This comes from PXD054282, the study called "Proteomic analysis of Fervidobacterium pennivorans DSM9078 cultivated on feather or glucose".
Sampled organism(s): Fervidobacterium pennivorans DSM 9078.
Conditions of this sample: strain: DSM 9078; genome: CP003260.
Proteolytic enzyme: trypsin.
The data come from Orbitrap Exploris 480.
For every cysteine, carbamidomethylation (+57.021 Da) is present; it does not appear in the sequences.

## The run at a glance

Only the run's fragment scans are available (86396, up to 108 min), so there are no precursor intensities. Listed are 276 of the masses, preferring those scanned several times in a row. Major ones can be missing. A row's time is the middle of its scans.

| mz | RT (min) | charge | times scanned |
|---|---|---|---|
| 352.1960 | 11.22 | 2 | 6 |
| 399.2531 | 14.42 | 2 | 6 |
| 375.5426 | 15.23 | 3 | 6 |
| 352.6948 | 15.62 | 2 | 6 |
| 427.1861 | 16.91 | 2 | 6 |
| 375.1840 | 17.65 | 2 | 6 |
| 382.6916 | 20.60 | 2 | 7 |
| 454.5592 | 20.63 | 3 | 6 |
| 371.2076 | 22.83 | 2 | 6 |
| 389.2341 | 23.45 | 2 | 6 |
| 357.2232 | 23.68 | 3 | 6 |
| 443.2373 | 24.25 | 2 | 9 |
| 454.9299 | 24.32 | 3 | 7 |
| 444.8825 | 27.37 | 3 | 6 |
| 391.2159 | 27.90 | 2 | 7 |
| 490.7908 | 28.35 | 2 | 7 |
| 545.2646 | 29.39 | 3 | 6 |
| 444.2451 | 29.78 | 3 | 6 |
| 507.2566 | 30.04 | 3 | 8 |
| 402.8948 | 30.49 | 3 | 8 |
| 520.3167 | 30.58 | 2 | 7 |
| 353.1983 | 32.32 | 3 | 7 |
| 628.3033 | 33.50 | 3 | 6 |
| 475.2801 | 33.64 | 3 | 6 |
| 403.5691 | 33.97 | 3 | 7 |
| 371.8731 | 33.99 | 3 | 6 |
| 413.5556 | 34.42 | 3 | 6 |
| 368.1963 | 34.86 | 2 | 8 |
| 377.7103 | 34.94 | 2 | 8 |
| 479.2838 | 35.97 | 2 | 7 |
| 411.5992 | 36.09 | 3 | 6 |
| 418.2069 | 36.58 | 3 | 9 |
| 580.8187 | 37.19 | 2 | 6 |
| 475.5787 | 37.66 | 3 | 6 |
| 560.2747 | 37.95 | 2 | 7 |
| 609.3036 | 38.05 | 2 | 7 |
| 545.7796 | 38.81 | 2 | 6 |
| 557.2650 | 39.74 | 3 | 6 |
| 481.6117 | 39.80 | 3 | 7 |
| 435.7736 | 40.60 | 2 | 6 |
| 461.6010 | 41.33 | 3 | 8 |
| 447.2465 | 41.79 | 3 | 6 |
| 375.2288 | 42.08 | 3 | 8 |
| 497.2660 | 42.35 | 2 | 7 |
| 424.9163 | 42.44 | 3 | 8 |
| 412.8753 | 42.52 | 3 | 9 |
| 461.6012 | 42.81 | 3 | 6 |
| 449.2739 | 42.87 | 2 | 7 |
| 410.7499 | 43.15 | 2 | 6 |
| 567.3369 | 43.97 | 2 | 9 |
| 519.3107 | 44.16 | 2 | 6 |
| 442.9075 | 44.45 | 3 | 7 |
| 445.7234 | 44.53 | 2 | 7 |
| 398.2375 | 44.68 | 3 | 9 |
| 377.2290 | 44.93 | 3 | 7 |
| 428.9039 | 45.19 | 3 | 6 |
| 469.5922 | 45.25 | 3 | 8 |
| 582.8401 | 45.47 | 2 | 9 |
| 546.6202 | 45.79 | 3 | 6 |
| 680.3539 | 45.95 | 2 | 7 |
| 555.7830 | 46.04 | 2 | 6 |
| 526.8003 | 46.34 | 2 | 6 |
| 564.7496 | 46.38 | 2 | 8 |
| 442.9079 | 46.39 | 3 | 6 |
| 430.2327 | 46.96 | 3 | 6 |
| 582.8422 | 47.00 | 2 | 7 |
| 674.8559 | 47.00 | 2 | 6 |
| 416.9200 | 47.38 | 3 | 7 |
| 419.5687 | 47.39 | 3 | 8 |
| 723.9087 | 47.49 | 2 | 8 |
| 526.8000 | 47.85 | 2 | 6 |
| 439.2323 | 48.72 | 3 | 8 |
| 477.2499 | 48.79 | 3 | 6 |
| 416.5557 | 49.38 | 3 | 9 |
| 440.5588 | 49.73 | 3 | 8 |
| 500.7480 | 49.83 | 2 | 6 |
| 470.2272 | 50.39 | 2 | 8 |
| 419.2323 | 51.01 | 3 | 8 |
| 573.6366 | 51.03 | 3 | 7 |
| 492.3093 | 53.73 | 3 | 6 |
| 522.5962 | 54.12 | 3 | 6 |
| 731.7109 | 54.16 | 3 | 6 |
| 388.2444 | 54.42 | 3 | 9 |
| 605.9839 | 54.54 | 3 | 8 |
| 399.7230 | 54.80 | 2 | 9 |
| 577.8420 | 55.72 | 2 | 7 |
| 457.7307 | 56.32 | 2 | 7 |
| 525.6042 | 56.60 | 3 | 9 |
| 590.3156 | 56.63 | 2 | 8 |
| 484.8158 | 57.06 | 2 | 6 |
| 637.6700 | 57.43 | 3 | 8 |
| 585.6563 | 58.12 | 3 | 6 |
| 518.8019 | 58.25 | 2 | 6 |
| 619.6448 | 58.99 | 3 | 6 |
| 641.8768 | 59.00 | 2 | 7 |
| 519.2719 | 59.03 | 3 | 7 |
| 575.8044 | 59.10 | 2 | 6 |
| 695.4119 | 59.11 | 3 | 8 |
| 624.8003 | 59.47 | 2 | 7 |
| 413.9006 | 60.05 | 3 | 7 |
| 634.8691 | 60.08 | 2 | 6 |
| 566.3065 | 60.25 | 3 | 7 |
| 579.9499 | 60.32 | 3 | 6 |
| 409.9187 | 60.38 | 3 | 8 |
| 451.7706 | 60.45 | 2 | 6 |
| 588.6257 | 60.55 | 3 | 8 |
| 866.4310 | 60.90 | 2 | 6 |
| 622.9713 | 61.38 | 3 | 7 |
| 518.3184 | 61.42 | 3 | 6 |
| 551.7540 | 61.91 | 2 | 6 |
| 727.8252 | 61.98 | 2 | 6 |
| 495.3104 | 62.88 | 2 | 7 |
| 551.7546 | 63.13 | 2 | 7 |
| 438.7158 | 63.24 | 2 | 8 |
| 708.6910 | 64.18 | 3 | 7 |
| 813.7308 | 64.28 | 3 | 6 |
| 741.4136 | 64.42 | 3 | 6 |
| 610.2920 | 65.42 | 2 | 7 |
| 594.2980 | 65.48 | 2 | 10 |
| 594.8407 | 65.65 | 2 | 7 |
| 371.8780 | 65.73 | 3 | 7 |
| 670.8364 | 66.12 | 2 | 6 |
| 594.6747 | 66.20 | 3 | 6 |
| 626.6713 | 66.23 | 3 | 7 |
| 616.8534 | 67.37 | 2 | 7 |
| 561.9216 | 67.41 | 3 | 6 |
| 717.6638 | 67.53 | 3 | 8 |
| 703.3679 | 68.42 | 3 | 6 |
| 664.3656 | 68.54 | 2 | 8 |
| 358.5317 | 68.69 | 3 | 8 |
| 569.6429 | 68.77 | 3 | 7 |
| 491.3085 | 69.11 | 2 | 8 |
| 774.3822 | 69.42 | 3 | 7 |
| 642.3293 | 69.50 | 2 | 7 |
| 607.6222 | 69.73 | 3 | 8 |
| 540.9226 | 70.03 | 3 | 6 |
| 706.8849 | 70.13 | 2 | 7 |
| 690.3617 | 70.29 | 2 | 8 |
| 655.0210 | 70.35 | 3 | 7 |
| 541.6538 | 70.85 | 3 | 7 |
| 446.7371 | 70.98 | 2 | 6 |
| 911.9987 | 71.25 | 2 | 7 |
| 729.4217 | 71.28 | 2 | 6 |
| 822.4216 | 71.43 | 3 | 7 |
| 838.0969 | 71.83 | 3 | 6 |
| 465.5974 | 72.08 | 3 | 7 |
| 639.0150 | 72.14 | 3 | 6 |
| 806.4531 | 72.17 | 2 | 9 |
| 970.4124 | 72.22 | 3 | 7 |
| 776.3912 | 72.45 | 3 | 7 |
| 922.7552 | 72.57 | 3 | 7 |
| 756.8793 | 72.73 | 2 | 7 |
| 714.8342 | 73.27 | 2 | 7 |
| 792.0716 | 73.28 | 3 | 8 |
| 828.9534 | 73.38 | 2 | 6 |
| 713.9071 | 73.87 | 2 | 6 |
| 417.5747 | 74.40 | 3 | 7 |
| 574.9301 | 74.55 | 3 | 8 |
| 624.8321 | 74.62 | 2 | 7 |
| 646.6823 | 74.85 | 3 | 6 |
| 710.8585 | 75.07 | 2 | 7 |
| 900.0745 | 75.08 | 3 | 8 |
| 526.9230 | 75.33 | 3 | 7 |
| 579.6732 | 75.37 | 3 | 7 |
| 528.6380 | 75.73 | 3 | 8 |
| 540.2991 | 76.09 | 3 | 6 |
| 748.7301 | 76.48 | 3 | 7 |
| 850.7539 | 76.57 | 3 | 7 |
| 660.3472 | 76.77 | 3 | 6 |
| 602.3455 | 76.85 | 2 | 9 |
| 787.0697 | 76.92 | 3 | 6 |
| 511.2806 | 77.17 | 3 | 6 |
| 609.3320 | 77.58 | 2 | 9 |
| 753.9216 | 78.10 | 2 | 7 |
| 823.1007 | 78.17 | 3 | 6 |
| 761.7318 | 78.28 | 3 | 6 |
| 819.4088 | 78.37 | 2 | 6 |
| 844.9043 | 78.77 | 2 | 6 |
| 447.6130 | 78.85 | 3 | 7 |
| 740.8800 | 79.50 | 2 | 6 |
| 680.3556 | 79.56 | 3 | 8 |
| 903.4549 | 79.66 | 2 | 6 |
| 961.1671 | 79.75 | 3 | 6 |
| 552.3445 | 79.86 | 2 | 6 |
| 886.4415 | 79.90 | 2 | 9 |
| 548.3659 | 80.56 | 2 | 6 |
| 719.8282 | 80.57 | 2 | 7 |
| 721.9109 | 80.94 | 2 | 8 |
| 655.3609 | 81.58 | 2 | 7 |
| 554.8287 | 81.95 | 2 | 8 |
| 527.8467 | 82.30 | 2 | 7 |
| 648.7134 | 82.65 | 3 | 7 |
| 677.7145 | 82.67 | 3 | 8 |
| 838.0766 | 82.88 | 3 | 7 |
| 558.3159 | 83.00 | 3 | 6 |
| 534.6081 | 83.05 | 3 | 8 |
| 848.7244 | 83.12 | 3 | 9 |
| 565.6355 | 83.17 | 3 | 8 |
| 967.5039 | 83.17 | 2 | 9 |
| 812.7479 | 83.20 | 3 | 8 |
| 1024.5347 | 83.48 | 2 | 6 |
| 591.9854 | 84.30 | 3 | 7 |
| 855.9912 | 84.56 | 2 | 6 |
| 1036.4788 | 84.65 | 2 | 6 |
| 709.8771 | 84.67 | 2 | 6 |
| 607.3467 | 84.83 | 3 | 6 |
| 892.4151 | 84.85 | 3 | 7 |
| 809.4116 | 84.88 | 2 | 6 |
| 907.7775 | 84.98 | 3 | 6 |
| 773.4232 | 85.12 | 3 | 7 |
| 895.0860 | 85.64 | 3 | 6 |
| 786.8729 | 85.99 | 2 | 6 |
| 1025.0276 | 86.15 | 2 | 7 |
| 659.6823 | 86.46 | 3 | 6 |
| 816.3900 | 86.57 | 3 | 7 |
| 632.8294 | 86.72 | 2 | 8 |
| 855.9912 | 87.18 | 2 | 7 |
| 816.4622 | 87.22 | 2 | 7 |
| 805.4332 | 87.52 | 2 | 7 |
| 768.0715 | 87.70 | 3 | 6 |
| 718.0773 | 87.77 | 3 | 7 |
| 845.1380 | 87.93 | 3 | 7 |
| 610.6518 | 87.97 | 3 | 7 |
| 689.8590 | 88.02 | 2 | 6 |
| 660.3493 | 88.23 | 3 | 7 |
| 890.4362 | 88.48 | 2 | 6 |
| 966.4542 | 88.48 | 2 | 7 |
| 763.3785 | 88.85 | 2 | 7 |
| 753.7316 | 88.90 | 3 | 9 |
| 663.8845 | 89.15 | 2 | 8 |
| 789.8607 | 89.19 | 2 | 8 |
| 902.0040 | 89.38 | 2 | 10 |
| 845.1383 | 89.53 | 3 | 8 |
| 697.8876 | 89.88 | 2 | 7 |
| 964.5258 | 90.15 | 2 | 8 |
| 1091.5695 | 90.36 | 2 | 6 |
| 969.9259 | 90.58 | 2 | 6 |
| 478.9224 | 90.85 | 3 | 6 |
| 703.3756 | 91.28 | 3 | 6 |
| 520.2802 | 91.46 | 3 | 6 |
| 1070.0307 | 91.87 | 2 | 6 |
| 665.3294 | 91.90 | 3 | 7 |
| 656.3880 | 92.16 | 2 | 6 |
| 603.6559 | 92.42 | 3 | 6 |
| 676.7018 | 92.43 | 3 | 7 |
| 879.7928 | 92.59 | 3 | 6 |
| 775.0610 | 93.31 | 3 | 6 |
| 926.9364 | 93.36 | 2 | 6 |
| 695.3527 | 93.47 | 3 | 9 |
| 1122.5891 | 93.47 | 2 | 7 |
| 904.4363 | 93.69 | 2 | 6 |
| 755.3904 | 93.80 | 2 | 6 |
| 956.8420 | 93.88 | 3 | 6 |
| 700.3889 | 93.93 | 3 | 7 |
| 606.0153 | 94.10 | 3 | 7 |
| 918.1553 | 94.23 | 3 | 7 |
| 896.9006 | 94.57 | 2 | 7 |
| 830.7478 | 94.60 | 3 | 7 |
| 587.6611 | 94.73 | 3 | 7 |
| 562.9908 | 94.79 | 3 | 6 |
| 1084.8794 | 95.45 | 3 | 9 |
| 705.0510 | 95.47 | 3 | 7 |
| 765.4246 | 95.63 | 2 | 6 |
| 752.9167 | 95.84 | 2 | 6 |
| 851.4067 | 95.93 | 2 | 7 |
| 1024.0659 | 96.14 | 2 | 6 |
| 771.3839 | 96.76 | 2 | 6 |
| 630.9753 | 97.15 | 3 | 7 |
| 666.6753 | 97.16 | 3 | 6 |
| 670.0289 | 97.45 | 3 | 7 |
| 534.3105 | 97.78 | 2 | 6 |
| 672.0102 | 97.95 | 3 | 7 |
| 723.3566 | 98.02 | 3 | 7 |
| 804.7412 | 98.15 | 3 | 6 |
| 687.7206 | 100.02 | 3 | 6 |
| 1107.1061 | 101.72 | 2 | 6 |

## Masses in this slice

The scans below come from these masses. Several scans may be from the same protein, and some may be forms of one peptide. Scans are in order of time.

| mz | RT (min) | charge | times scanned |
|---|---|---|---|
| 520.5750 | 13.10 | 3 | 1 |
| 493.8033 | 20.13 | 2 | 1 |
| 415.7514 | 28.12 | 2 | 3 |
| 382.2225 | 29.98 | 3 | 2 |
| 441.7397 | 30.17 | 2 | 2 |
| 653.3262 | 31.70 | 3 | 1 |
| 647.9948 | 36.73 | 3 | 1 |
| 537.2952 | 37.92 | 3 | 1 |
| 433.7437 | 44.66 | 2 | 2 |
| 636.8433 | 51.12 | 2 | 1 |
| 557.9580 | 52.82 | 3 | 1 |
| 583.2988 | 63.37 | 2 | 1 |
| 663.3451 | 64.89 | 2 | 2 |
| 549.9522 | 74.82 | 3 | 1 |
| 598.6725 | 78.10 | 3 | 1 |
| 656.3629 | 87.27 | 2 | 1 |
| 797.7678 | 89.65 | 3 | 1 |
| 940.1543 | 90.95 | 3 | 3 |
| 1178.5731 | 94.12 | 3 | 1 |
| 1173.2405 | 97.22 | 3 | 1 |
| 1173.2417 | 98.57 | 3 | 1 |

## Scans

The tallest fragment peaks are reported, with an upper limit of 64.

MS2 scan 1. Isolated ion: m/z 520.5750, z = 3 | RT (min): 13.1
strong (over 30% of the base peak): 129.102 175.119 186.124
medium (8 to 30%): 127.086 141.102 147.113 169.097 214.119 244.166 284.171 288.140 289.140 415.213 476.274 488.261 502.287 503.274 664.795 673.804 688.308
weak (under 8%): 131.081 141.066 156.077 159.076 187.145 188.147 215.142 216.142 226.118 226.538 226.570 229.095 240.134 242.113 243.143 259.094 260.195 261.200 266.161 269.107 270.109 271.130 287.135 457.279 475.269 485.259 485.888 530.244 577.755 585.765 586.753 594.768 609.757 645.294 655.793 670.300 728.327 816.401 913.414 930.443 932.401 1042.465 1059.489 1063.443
Peptide: NVGTEENKGTDMHK
Estimated confidence: 99%
Alternatives: none in contention
Fragment matches: 129.102 = y1-H2O | 131.081 = int(GT-CO) | 141.066 = int(GT-H2O) | 147.113 = y1 | 159.076 = int(GT) | 186.124 = a2 | 214.119 = b2 | 243.143 = a3 | 259.094 = int(EE) | 266.161 = y2-H2O | 269.107 = int(MH) | 284.171 = y2 | 415.213 = y3 | 530.244 = y4 | 585.765 = y10-H2O(2+) | 594.768 = y10(2+) | 645.294 = y11(2+) | 664.795 = y12-H2O(2+) | 670.300 = y6-H2O | 673.804 = y12(2+) | 688.308 = y6 | 816.401 = y7 | 913.414 = y8-NH3 | 930.443 = y8 | 1042.465 = y9-NH3 | 1059.489 = y9

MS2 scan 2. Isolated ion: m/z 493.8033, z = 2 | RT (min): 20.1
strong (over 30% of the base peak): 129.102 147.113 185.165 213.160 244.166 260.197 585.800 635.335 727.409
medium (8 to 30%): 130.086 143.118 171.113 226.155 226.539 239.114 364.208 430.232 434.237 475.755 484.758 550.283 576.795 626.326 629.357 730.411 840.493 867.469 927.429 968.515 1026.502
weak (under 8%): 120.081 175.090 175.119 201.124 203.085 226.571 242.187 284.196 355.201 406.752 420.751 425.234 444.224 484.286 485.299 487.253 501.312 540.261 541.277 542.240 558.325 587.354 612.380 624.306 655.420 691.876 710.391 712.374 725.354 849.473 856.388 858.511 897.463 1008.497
Peptide: RDVLKDIK
Estimated confidence: 95%
Alternatives: none in contention
Fragment matches: 129.102 = y1-H2O | 130.086 = y1-NH3 | 147.113 = y1 | 242.187 = y2-H2O | 260.197 = y2 | 355.201 = b6-H2O(2+) | 364.208 = b6(2+) | 420.751 = b7(2+) | 484.286 = b4 | 612.380 = b5 | 727.409 = b6 | 840.493 = b7
Probably co-isolated: VIVAMTHTAKGEPK/3 at m/z 494.61, with 213.160 = b2 | 244.166 = y2 | 430.232 = y4 | 558.325 = y5 | 629.357 = y6 | 730.411 = y7 | 867.469 = y8 | 968.515 = y9

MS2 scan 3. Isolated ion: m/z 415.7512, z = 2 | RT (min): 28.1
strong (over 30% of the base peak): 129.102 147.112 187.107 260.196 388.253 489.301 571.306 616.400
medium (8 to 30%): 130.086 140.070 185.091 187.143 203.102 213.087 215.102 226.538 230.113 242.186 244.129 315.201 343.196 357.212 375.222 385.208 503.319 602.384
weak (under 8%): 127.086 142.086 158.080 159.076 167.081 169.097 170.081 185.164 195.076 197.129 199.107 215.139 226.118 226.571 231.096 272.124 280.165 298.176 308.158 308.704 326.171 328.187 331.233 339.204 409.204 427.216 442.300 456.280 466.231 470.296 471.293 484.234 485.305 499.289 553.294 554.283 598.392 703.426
Relative to scan 2, this peptide measures about 156.10 Da lighter. The peaks in common include that scan's y1 and y2. Moved by the same mass: scan 2's b4 to 328.187 (b3 here), b5 to 456.280 (b4 here), b6 to 571.306 (b5 here).
Peptide: DVLKDIK
Estimated confidence: 98%
Alternatives: none in contention
Fragment matches: 129.102 = y1-H2O | 130.086 = y1-NH3 | 147.112 = y1 | 187.107 = a2 | 215.102 = b2 | 242.186 = y2-H2O | 244.129 = int(KD) | 260.196 = y2 | 308.704 = y5(2+) | 328.187 = b3 | 357.212 = y3-H2O | 375.222 = y3 | 456.280 = b4 | 470.296 = int(LKDI) | 485.305 = y4-H2O | 503.319 = y4 | 553.294 = b5-H2O | 554.283 = b5-NH3 | 571.306 = b5 | 598.392 = y5-H2O | 616.400 = y5

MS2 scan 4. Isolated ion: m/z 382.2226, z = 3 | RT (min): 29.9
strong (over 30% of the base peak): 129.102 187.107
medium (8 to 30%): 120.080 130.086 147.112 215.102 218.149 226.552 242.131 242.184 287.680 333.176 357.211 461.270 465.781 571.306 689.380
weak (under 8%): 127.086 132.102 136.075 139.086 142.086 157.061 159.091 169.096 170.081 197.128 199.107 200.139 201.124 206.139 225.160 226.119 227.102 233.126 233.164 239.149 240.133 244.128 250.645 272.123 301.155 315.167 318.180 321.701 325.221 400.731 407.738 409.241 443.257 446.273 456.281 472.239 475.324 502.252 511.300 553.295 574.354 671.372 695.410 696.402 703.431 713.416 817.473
Compared with scan 3, the neutral mass is about 314.16 Da heavier. Shared peaks include scan 3's b2, b4, b5 and y1. Moved by the same mass, divided by the ion's charge: that scan's y2 to 574.354 (y5 here), y3 to 689.380 (y6 here), y4 to 817.473 (y7 here), y5(2+) to 465.781 (y8(2+) here).
Peptide: DVLKDIKDAK
Estimated confidence: 99%
Alternatives: none in contention
Fragment matches: 129.102 = y1-H2O | 130.086 = y1-NH3 | 147.112 = y1 | 187.107 = a2 | 200.139 = y2-H2O | 201.124 = y2-NH3 | 215.102 = b2 | 218.149 = y2 | 242.184 = int(LK) | 244.128 = int(KD) | 287.680 = y5(2+) | 315.167 = y3-H2O | 333.176 = y3 | 357.211 = int(LKD) | 400.731 = y7-NH3(2+) | 409.241 = y7(2+) | 443.257 = y4-H2O | 456.281 = b4 | 461.270 = y4 | 465.781 = y8(2+) | 472.239 = int(DIKD) | 553.295 = b5-H2O | 571.306 = b5 | 574.354 = y5 | 671.372 = y6-H2O | 689.380 = y6 | 817.473 = y7

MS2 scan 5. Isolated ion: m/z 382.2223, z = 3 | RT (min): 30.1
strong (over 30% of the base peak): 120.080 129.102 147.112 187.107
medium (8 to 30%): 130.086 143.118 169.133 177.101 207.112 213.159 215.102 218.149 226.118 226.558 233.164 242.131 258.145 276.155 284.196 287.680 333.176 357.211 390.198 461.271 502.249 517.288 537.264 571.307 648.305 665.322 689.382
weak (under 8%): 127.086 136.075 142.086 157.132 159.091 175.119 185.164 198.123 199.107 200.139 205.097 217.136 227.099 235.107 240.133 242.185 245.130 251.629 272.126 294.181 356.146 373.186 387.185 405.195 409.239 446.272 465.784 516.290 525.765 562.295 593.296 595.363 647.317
Same precursor as scan 4 and at about the same time. Shared peaks include scan 4's y1, y2, y3, y4, y5(2+), y6, y7(2+) and y8(2+).
Peptide: DVLKDIKDAK
Estimated confidence: 99%
Alternatives: none in contention
Fragment matches: 129.102 = y1-H2O | 130.086 = y1-NH3 | 147.112 = y1 | 187.107 = a2 | 200.139 = y2-H2O | 215.102 = b2 | 218.149 = y2 | 287.680 = y5(2+) | 333.176 = y3 | 357.211 = int(LKD) | 409.239 = y7(2+) | 461.271 = y4 | 465.784 = y8(2+) | 571.307 = b5 | 689.382 = y6

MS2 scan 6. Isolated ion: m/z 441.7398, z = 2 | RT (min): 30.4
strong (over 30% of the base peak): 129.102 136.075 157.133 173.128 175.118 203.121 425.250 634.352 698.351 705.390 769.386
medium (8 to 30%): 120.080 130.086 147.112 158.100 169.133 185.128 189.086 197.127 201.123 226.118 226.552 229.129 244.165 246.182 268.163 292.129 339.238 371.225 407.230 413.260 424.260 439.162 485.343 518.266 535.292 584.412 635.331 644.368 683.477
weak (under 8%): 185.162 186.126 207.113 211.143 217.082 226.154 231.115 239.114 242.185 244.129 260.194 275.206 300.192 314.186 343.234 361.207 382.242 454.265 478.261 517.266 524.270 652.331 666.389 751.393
Peptide: LAYQM(+15.99)LK
Estimated confidence: 99%
Alternatives: none in contention
Fragment matches: 129.102 = y1-H2O | 130.086 = y1-NH3 | 136.075 = immonium Y | 147.112 = y1 | 157.133 = a2 | 185.128 = b2 | 242.185 = y2-H2O | 260.194 = y2 | 343.234 = y3-CH4SO | 407.230 = y3 | 439.162 = int(YQM(+15.99)) | 518.266 = y4-NH3 | 535.292 = y4 | 634.352 = y5-CH4SO | 698.351 = y5 | 705.390 = y6-CH4SO | 769.386 = y6

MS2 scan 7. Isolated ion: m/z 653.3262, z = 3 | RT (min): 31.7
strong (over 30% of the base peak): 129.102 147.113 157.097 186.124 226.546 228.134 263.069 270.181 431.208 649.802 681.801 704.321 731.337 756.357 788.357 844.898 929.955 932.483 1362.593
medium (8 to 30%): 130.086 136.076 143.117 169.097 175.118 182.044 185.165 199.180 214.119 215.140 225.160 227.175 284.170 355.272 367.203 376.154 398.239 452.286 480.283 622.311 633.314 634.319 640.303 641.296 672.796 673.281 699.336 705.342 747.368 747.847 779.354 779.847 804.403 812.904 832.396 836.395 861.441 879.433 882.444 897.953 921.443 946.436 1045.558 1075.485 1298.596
Peptide: VGLLNVGTEENKGTDM(+15.99)HK
Estimated confidence: 99%
Alternatives: none in contention
Fragment matches: 129.102 = a2 | 130.086 = y1-NH3 | 147.113 = y1 | 157.097 = b2 | 186.124 = int(KG) | 199.180 = int(LL-CO) | 214.119 = int(NV) | 227.175 = int(LL) | 228.134 = int(LN) | 263.069 = int(DM(+15.99)) | 270.181 = b3 | 284.170 = y2 | 398.239 = int(GLLN) | 431.208 = y3 | 480.283 = b5-NH3 | 640.303 = y6-CH4SO | 649.802 = y12-CH4SO(2+) | 672.796 = y12-H2O(2+) | 673.281 = y12-NH3(2+) | 681.801 = y12(2+) | 699.336 = y13-CH4SO(2+) | 731.337 = y13(2+) | 756.357 = y14-CH4SO(2+) | 779.354 = y14-H2O(2+) | 779.847 = y14-NH3(2+) | 788.357 = y14(2+) | 812.904 = y15-CH4SO(2+) | 832.396 = y7 | 836.395 = y15-NH3(2+) | 844.898 = y15(2+) | 882.444 = y8-CH4SO | 897.953 = y17-CH4SO(2+) | 921.443 = y17-NH3(2+) | 929.955 = y17(2+) | 946.436 = y8 | 1075.485 = y9 | 1298.596 = y12-CH4SO | 1362.593 = y12

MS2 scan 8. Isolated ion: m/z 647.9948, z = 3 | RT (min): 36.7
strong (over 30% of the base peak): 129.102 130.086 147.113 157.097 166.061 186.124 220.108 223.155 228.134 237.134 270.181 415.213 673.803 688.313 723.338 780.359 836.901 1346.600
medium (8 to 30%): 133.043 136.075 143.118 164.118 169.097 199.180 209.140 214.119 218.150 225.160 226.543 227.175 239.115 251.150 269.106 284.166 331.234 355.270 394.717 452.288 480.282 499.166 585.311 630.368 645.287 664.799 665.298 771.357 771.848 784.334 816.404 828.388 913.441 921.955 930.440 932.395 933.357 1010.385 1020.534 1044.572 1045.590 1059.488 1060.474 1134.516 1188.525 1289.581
Compared with scan 7, the neutral mass is about 15.99 Da lighter. The peaks in common include that scan's b2, b3 and y1. Shifted by that mass: that scan's y3 to 415.213, y7 to 816.404, y8 to 930.440, y9 to 1059.488, y12 to 1346.600.
Peptide: VGLLNVGTEENKGTDMHK
Estimated confidence: 99%
Alternatives: none in contention
Fragment matches: 129.102 = a2 | 130.086 = y1-NH3 | 147.113 = y1 | 157.097 = b2 | 186.124 = int(KG) | 199.180 = int(LL-CO) | 214.119 = int(NV) | 227.175 = int(LL) | 228.134 = int(LN) | 269.106 = int(MH) | 270.181 = b3 | 415.213 = y3 | 480.282 = b5-NH3 | 645.287 = y11(2+) | 664.799 = y12-H2O(2+) | 665.298 = y12-H2O(2+) M+1 | 673.803 = y12(2+) | 688.313 = y6 | 723.338 = y13(2+) | 771.357 = y14-H2O(2+) | 771.848 = y14-NH3(2+) | 780.359 = y14(2+) | 816.404 = y7 | 828.388 = y15-NH3(2+) | 836.901 = y15(2+) | 913.441 = y17-NH3(2+) | 921.955 = y17(2+) | 930.440 = y8 | 1059.488 = y9 | 1188.525 = y10 | 1289.581 = y11 | 1346.600 = y12

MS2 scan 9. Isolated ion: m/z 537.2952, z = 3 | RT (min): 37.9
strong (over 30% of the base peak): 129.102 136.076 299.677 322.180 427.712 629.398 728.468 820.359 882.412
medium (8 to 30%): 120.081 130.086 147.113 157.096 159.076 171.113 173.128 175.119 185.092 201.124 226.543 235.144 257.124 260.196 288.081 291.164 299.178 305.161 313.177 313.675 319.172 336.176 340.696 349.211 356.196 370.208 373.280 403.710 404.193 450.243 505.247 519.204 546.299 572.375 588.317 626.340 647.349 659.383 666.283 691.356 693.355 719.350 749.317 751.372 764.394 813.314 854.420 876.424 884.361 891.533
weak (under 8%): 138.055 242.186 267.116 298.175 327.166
Peptide: RKESSMYVGAQLLK
Estimated confidence: 99%
Alternatives: none in contention
Fragment matches: 129.102 = y1-H2O | 130.086 = y1-NH3 | 136.076 = immonium Y | 147.113 = y1 | 242.186 = y2-H2O | 257.124 = int(GAQ) | 260.196 = y2 | 370.208 = int(GAQL) | 373.280 = y3 | 546.299 = y10-H2O(2+) | 572.375 = y5 | 588.317 = b5 | 629.398 = y6 | 691.356 = a6 | 719.350 = b6 | 728.468 = y7 | 854.420 = a7 | 882.412 = b7 | 891.533 = y8
Probably co-isolated: HKFNVVAM(+15.99)FDNDR/3 at m/z 536.92, with 175.119 = y1 | 626.340 = b5 | 666.283 = y5 | 813.314 = y6 | 884.361 = y7

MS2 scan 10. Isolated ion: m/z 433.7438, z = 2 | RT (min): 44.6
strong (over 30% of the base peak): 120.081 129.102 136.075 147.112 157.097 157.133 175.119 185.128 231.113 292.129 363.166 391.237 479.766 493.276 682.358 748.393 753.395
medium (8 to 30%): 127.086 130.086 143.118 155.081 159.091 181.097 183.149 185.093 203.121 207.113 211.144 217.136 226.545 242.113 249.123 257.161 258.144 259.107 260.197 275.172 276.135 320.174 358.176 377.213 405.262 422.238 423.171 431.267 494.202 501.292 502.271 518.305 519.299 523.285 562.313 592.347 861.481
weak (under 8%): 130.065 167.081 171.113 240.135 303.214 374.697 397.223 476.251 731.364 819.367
Against scan 6, the neutral mass is about 15.99 Da lighter. The peaks in common include scan 6's b2, y1 and y2. Moved by the same mass: that scan's y3 to 391.237, y4 to 519.299, y5 to 682.358, y6 to 753.395.
Peptide: LAYQMLK
Estimated confidence: 99%
Alternatives: none in contention
Fragment matches: 129.102 = y1-H2O | 130.086 = y1-NH3 | 136.075 = immonium Y | 147.112 = y1 | 157.133 = a2 | 185.128 = b2 | 260.197 = y2 | 363.166 = int(AYQ) | 391.237 = y3 | 423.171 = int(YQM) | 476.251 = b4 | 502.271 = y4-NH3 | 519.299 = y4 | 682.358 = y5 | 753.395 = y6

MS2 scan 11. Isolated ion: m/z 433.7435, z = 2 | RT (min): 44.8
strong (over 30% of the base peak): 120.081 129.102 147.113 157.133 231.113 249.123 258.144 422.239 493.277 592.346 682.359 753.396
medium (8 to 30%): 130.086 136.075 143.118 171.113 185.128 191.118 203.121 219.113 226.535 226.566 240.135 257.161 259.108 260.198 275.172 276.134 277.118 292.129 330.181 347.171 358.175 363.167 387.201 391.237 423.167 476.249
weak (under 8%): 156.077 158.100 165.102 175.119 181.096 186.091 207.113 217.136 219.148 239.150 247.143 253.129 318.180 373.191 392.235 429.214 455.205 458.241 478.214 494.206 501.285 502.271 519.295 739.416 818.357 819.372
Same precursor as scan 10 and at about the same time. Recurring here: scan 10's b2, b4, y1, y2, y3, y4, y5 and y6.
Peptide: LAYQMLK
Estimated confidence: 99%
Alternatives: none in contention
Fragment matches: 129.102 = y1-H2O | 130.086 = y1-NH3 | 136.075 = immonium Y | 147.113 = y1 | 157.133 = a2 | 185.128 = b2 | 260.198 = y2 | 330.181 = b3-H2O | 363.167 = int(AYQ) | 373.191 = int(QML) | 391.237 = y3 | 423.167 = int(YQM) | 458.241 = b4-H2O | 476.249 = b4 | 494.206 = int(AYQM) | 501.285 = y4-H2O | 502.271 = y4-NH3 | 519.295 = y4 | 682.359 = y5 | 753.396 = y6

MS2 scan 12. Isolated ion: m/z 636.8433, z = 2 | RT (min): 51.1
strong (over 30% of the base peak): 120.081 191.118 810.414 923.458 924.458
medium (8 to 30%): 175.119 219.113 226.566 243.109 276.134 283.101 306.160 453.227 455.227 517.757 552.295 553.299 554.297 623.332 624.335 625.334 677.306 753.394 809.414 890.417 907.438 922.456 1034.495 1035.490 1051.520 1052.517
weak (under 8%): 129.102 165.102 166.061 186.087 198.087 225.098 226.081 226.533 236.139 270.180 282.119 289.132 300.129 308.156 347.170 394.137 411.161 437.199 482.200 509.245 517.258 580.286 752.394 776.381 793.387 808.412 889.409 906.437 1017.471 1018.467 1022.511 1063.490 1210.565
Peptide: VGLLNVGTEENK
Estimated confidence: 90%
Alternatives: none in contention
Fragment matches: 129.102 = a2 | 270.180 = b3 | 437.199 = y8-NH3(2+) | 677.306 = y6 | 776.381 = y7 | 890.417 = y8

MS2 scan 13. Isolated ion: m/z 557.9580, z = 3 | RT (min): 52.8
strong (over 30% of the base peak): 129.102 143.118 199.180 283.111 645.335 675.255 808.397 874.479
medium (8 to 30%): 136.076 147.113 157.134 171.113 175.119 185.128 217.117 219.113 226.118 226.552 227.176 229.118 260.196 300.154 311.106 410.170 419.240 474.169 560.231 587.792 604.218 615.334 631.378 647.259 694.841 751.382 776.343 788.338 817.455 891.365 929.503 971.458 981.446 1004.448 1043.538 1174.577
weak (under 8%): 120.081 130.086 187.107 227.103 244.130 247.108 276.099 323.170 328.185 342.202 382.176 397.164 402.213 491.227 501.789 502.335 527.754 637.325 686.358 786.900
Peptide: VALDVMGGDKAPEEIK
Estimated confidence: 99%
Alternatives: none in contention
Fragment matches: 129.102 = y1-H2O | 130.086 = y1-NH3 | 143.118 = a2 | 147.113 = y1 | 171.113 = b2 | 260.196 = y2 | 587.792 = y11(2+) | 615.334 = y5 | 637.325 = y12(2+) | 686.358 = b7 | 694.841 = y13(2+) | 751.382 = y14(2+) | 786.900 = y15(2+) | 1043.538 = y10 | 1174.577 = y11

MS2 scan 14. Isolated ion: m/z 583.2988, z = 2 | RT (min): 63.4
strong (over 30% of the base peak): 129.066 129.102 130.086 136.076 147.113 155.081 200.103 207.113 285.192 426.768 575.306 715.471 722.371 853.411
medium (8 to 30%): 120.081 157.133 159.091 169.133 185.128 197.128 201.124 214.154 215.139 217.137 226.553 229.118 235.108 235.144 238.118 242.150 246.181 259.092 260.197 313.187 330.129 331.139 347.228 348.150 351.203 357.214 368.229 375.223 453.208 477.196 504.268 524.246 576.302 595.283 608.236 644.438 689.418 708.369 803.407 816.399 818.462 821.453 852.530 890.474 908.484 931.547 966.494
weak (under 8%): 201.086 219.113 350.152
Peptide: AGALMFAEEVK
Estimated confidence: 99%
Alternatives: none in contention
Fragment matches: 120.081 = immonium F | 129.066 = b2 | 129.102 = y1-H2O | 130.086 = y1-NH3 | 147.113 = y1 | 157.133 = int(AL-CO) | 185.128 = int(AL) | 200.103 = b3 | 201.086 = int(AE) | 201.124 = int(EV-CO) | 219.113 = int(FA) | 229.118 = int(EV) | 242.150 = int(GAL) | 246.181 = y2 | 259.092 = int(EE) | 285.192 = a4 | 313.187 = b4 | 330.129 = int(AEE) | 350.152 = int(MFA) | 357.214 = y3-H2O | 375.223 = y3 | 477.196 = int(FAEE) | 504.268 = y4 | 575.306 = y5 | 722.371 = y6 | 853.411 = y7 | 966.494 = y8

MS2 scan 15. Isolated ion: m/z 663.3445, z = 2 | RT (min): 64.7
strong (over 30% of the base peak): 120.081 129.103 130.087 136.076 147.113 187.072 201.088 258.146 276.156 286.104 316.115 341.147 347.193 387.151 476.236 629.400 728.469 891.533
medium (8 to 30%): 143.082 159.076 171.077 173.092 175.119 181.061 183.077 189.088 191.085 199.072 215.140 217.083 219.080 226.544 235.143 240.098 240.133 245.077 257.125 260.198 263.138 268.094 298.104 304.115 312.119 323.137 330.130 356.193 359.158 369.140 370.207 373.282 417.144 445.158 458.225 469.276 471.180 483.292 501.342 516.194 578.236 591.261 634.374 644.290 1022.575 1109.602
Compared with scan 9, the neutral mass is about 284.19 Da lighter. The peaks in common include scan 9's y1, y2, y3, y6, y7 and y8.
Peptide: ESSMYVGAQLLK
Estimated confidence: 99%
Alternatives: none in contention
Fragment matches: 129.103 = y1-H2O | 130.087 = y1-NH3 | 136.076 = immonium Y | 147.113 = y1 | 189.088 = a2 | 199.072 = b2-H2O | 217.083 = b2 | 257.125 = int(GAQ) | 260.198 = y2 | 286.104 = b3-H2O | 304.115 = b3 | 356.193 = int(VGAQ) | 370.207 = int(GAQL) | 373.282 = y3 | 417.144 = b4-H2O | 501.342 = y4 | 629.400 = y6 | 728.469 = y7 | 891.533 = y8 | 1022.575 = y9 | 1109.602 = y10

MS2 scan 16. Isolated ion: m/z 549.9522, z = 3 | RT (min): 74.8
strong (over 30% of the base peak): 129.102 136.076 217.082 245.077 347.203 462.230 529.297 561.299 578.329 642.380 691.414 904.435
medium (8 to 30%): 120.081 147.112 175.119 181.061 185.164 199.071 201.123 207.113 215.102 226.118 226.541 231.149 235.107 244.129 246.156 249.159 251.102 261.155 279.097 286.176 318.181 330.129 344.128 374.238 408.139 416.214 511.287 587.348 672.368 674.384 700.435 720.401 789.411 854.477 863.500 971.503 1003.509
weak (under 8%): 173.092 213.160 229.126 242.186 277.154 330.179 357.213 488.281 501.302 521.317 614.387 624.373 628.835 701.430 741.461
Peptide: DYLPMDIKPTDALR
Estimated confidence: 50%
Alternatives: something unlisted [50%]
Fragment matches: 136.076 = immonium Y | 175.119 = y1 | 229.126 = y4-NH3(2+) | 251.102 = a2 | 279.097 = b2 | 628.835 = y11(2+) | 672.368 = y6
Probably co-isolated: DEYLGFLNK/2 at m/z 549.78, with 147.112 = y1 | 245.077 = b2 | 261.155 = y2 | 374.238 = y3 | 408.139 = b3 | 578.329 = y5 | 691.414 = y6 | 854.477 = y7

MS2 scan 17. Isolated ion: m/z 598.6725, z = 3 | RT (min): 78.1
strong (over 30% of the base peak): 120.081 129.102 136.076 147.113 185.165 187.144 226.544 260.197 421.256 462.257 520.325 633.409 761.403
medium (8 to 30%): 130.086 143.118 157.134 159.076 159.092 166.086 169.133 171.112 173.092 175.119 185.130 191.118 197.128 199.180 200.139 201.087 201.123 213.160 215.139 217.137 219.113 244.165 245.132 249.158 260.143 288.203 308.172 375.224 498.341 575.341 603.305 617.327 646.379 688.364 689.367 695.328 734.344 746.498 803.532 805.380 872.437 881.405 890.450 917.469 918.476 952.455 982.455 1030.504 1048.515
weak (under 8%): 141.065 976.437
Peptide: AVHLVLIGTEDAISDLK
Estimated confidence: 99%
Alternatives: none in contention
Fragment matches: 129.102 = y1-H2O | 130.086 = y1-NH3 | 143.118 = a2 | 147.113 = y1 | 171.112 = b2 | 260.197 = y2 | 308.172 = b3 | 375.224 = y3 | 421.256 = b4 | 462.257 = y4 | 520.325 = b5 | 575.341 = y5 | 633.409 = b6 | 646.379 = y6 | 746.498 = b7 | 761.403 = y7 | 872.437 = y8-H2O | 890.450 = y8 | 1030.504 = y10-H2O | 1048.515 = y10

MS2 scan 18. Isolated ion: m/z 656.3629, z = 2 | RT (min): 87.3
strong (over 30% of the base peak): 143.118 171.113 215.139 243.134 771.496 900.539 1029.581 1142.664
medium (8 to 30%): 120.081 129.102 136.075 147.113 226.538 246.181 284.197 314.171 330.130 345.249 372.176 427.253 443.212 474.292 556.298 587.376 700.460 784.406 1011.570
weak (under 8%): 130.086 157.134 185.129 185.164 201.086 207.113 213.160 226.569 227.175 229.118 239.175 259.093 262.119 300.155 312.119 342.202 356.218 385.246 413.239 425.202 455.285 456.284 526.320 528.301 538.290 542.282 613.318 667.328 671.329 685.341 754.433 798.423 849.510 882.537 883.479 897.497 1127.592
Peptide: LADYFTLEIVK
Estimated confidence: 70%
Alternatives: something unlisted [30%]
Fragment matches: 120.081 = immonium F | 129.102 = y1-H2O | 130.086 = y1-NH3 | 136.075 = immonium Y | 147.113 = y1 | 157.134 = a2 | 185.129 = b2 | 246.181 = y2 | 300.155 = b3 | 849.510 = y7 | 1127.592 = y9
Probably co-isolated: AVLEEALIEVVK/2 at m/z 656.89, with 171.113 = b2 | 284.197 = b3 | 345.249 = y3 | 413.239 = b4 | 474.292 = y4 | 542.282 = b5 | 587.376 = y5 | 613.318 = b6 | 700.460 = y6 | 771.496 = y7 | 900.539 = y8 | 1029.581 = y9 | 1142.664 = y10

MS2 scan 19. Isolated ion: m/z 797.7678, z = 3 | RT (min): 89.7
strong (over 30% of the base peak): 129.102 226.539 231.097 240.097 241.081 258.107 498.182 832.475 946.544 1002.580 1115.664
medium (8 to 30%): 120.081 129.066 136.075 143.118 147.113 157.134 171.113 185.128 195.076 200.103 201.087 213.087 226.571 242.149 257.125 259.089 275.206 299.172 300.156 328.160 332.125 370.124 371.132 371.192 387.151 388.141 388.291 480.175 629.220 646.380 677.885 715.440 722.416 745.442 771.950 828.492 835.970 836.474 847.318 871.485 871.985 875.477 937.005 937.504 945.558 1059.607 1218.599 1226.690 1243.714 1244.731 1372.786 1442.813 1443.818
Peptide: KVDAFVSAGNTGALLACATLVVGR with an M+1 precursor
Estimated confidence: 60%
Alternatives: something unlisted [40%]
Fragment matches: 120.081 = immonium F | 715.440 = y7 | 875.477 = b9 | 1059.607 = y10 | 1218.599 = b13 | 1226.690 = y12-NH3 | 1243.714 = y12

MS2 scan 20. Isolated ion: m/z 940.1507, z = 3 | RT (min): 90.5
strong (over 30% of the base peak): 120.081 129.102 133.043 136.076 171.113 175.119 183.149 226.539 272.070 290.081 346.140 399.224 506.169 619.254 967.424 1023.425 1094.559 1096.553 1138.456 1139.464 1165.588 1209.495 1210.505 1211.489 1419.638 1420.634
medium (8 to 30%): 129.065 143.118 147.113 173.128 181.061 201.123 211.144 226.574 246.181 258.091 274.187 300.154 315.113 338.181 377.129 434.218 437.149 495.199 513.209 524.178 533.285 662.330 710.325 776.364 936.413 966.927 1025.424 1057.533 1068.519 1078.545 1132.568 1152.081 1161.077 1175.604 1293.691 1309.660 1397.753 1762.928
Compared with scan 13, the neutral mass is about 1146.58 Da heavier. Recurring here: that scan's b2 and y1. Shifted by that mass, divided by the ion's charge: scan 13's y11(2+) to 1161.077 (y22(2+) here).
Peptide: VALDVMGGDKAPEEIKAGALMFAEEVK
Estimated confidence: 90%
Alternatives: none in contention
Fragment matches: 120.081 = immonium F | 129.102 = y1-H2O | 143.118 = a2 | 147.113 = y1 | 171.113 = b2 | 246.181 = y2 | 399.224 = b4 | 1057.533 = b11 | 1094.559 = y10 | 1152.081 = y22-H2O(2+) | 1161.077 = y22(2+) | 1165.588 = y11 | 1293.691 = y12

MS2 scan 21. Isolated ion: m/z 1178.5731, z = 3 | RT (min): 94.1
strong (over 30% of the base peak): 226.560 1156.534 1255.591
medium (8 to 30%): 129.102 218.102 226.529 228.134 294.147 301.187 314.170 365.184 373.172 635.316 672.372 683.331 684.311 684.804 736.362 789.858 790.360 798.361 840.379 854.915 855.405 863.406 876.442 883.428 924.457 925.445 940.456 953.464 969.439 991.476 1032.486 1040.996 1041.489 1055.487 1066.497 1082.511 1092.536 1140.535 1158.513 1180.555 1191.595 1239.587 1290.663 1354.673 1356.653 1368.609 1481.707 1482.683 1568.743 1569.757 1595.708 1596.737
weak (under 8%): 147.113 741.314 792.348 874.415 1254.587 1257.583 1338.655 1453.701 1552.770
Peptide: LGPMFHGNVEGNDINLGTVDVVVTDGFTGNVAM(+15.99)K
Estimated confidence: 99%
Alternatives: none in contention
Fragment matches: 129.102 = y1-H2O | 147.113 = y1 | 228.134 = int(IN) | 294.147 = y2 | 301.187 = y3-CH4SO | 314.170 = int(VDV) | 365.184 = y3 | 373.172 = int(GTVD) | 635.316 = y6 | 683.331 = b6 | 684.804 = b13(2+) | 736.362 = y7 | 789.858 = b15-NH3(2+) | 790.360 = b15-NH3(2+) M+1 | 798.361 = b15(2+) | 854.915 = b16(2+) | 874.415 = b17-H2O(2+) | 876.442 = y17-NH3(2+) | 883.428 = y8 | 925.445 = b18-NH3(2+) | 940.456 = y9 | 953.464 = b9 | 1032.486 = b20-NH3(2+) | 1040.996 = b20(2+) | 1041.489 = b20(2+) M+1 | 1055.487 = y10 | 1082.511 = b10 | 1092.536 = y11-CH4SO | 1156.534 = y11 | 1191.595 = y12-CH4SO | 1255.591 = y12 | 1290.663 = y13-CH4SO | 1354.673 = y13 | 1368.609 = b13 | 1481.707 = b14 | 1568.743 = y15 | 1569.757 = y15 M+1 | 1595.708 = b15

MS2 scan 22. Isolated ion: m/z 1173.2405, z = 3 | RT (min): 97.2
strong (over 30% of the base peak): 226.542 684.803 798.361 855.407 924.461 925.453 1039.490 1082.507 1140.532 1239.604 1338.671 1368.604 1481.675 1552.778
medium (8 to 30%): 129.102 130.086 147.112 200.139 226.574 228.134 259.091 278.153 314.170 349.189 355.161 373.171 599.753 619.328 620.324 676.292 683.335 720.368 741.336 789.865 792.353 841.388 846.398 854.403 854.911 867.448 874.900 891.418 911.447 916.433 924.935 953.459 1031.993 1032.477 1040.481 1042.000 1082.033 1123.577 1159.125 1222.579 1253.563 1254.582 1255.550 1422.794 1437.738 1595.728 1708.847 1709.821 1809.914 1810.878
Against scan 21, this peptide measures about 16.00 Da lighter. Recurring here: that scan's b10, b13, b13(2+), b14, b15, b15(2+), b16(2+) and y1. Shifted by that mass: scan 21's y2 to 278.153, y3 to 349.189, y6 to 619.328, y7 to 720.368, y8 to 867.448.
Peptide: LGPMFHGNVEGNDINLGTVDVVVTDGFTGNVAMK
Estimated confidence: 99%
Alternatives: none in contention
Fragment matches: 129.102 = y1-H2O | 130.086 = y1-NH3 | 147.112 = y1 | 200.139 = int(IN-CO) | 228.134 = int(IN) | 278.153 = y2 | 314.170 = int(VDV) | 349.189 = y3 | 373.171 = int(GTVD) | 619.328 = y6 | 676.292 = b13-NH3(2+) | 683.335 = b6 | 684.803 = b13(2+) | 720.368 = y7 | 741.336 = b14(2+) | 789.865 = b15-NH3(2+) | 798.361 = b15(2+) | 846.398 = b16-NH3(2+) | 854.403 = b8 | 854.911 = b16(2+) | 855.407 = b16(2+) M+1 | 867.448 = y8 | 874.900 = b17-NH3(2+) | 924.461 = y9 | 924.935 = b18-H2O(2+) | 953.459 = b9 | 1031.993 = b20-H2O(2+) | 1032.477 = b20-NH3(2+) | 1039.490 = y10 | 1082.033 = b21-NH3(2+) | 1082.507 = b10 | 1140.532 = y11 | 1222.579 = y12-NH3 | 1239.604 = y12 | 1253.563 = b12 | 1338.671 = y13 | 1368.604 = b13 | 1437.738 = y14 | 1481.675 = b14 | 1552.778 = y15 | 1595.728 = b15 | 1809.914 = y18

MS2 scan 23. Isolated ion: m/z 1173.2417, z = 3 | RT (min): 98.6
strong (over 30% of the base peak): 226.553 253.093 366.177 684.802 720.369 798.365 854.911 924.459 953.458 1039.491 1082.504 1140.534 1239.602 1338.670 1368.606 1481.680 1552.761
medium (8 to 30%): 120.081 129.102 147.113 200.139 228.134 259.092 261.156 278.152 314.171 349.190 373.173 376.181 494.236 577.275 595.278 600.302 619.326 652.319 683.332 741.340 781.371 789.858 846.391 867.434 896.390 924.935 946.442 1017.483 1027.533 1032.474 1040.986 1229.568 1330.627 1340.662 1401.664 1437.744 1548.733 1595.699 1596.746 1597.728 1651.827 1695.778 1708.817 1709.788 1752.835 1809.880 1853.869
The same precursor as scan 22. The peaks in common include scan 22's y9, y10, y11, y12, y13, y14, y15 and y18.
Peptide: LGPMFHGNVEGNDINLGTVDVVVTDGFTGNVAMK
Estimated confidence: 99%
Alternatives: none in contention
Fragment matches: 120.081 = immonium F | 129.102 = y1-H2O | 147.113 = y1 | 200.139 = int(IN-CO) | 228.134 = int(IN) | 278.152 = y2 | 314.171 = int(VDV) | 349.190 = y3 | 373.173 = int(GTVD) | 619.326 = y6 | 683.332 = b6 | 684.802 = b13(2+) | 720.369 = y7 | 741.340 = b14(2+) | 789.858 = b15-NH3(2+) | 798.365 = b15(2+) | 846.391 = b16-NH3(2+) | 854.911 = b16(2+) | 867.434 = y8 | 924.459 = y9 | 924.935 = b18-H2O(2+) | 953.458 = b9 | 1032.474 = b20-NH3(2+) | 1039.491 = y10 | 1040.986 = b20(2+) | 1082.504 = b10 | 1140.534 = y11 | 1239.602 = y12 | 1338.670 = y13 | 1368.606 = b13 | 1437.744 = y14 | 1481.680 = b14 | 1552.761 = y15 | 1595.699 = b15 | 1651.827 = y16 | 1708.817 = b16 | 1809.880 = y18

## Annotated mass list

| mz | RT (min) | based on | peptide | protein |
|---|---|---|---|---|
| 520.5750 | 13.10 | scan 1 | NVGTEENKGTDMHK | plsX |
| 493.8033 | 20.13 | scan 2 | RDVLKDIK | frr |
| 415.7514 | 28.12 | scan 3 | DVLKDIK | frr |
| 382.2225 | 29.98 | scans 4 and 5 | DVLKDIKDAK | frr |
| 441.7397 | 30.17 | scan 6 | LAYQM(+15.99)LK | plsX |
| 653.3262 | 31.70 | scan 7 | VGLLNVGTEENKGTDM(+15.99)HK | plsX |
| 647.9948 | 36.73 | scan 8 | VGLLNVGTEENKGTDMHK | plsX |
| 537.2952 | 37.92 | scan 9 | RKESSMYVGAQLLK | plsX |
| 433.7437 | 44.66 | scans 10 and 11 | LAYQMLK | plsX |
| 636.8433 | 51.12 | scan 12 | VGLLNVGTEENK | plsX |
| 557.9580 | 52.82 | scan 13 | VALDVMGGDKAPEEIK | plsX |
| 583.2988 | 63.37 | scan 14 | AGALMFAEEVK | plsX |
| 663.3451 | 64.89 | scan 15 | ESSMYVGAQLLK | plsX |
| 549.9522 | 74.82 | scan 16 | DYLPMDIKPTDALR (only a guess) | plsX, if the peptide is right |
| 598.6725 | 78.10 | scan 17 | AVHLVLIGTEDAISDLK | plsX |
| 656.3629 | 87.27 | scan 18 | LADYFTLEIVK (uncertain) | plsX, if the peptide is right |
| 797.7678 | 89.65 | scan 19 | KVDAFVSAGNTGALLACATLVVGR with an M+1 precursor (uncertain) | plsX, if the peptide is right |
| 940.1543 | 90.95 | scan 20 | VALDVMGGDKAPEEIKAGALMFAEEVK | plsX |
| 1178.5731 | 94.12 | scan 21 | LGPMFHGNVEGNDINLGTVDVVVTDGFTGNVAM(+15.99)K | plsX |
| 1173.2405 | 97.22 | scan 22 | LGPMFHGNVEGNDINLGTVDVVVTDGFTGNVAMK | plsX |
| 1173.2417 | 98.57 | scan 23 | LGPMFHGNVEGNDINLGTVDVVVTDGFTGNVAMK | plsX |

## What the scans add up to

- Scans 1, 6, 7, 8, 9, 10, 11, 12, 13, 14, 15, 17, 20, 21, 22 and 23: 11 peptides of Phosphate acyltransferase (plsX, H9UCB5). These scans cover residues 4-30, 35-51, 80-93, 176-200 and 203-236 of its 333 residues. Scans 16, 18 and 19 may belong here too.
- Scans 2, 3, 4 and 5: 3 peptides of Ribosome-recycling factor (frr, H9U9N7). These scans cover residues 132-142 of its 184 residues.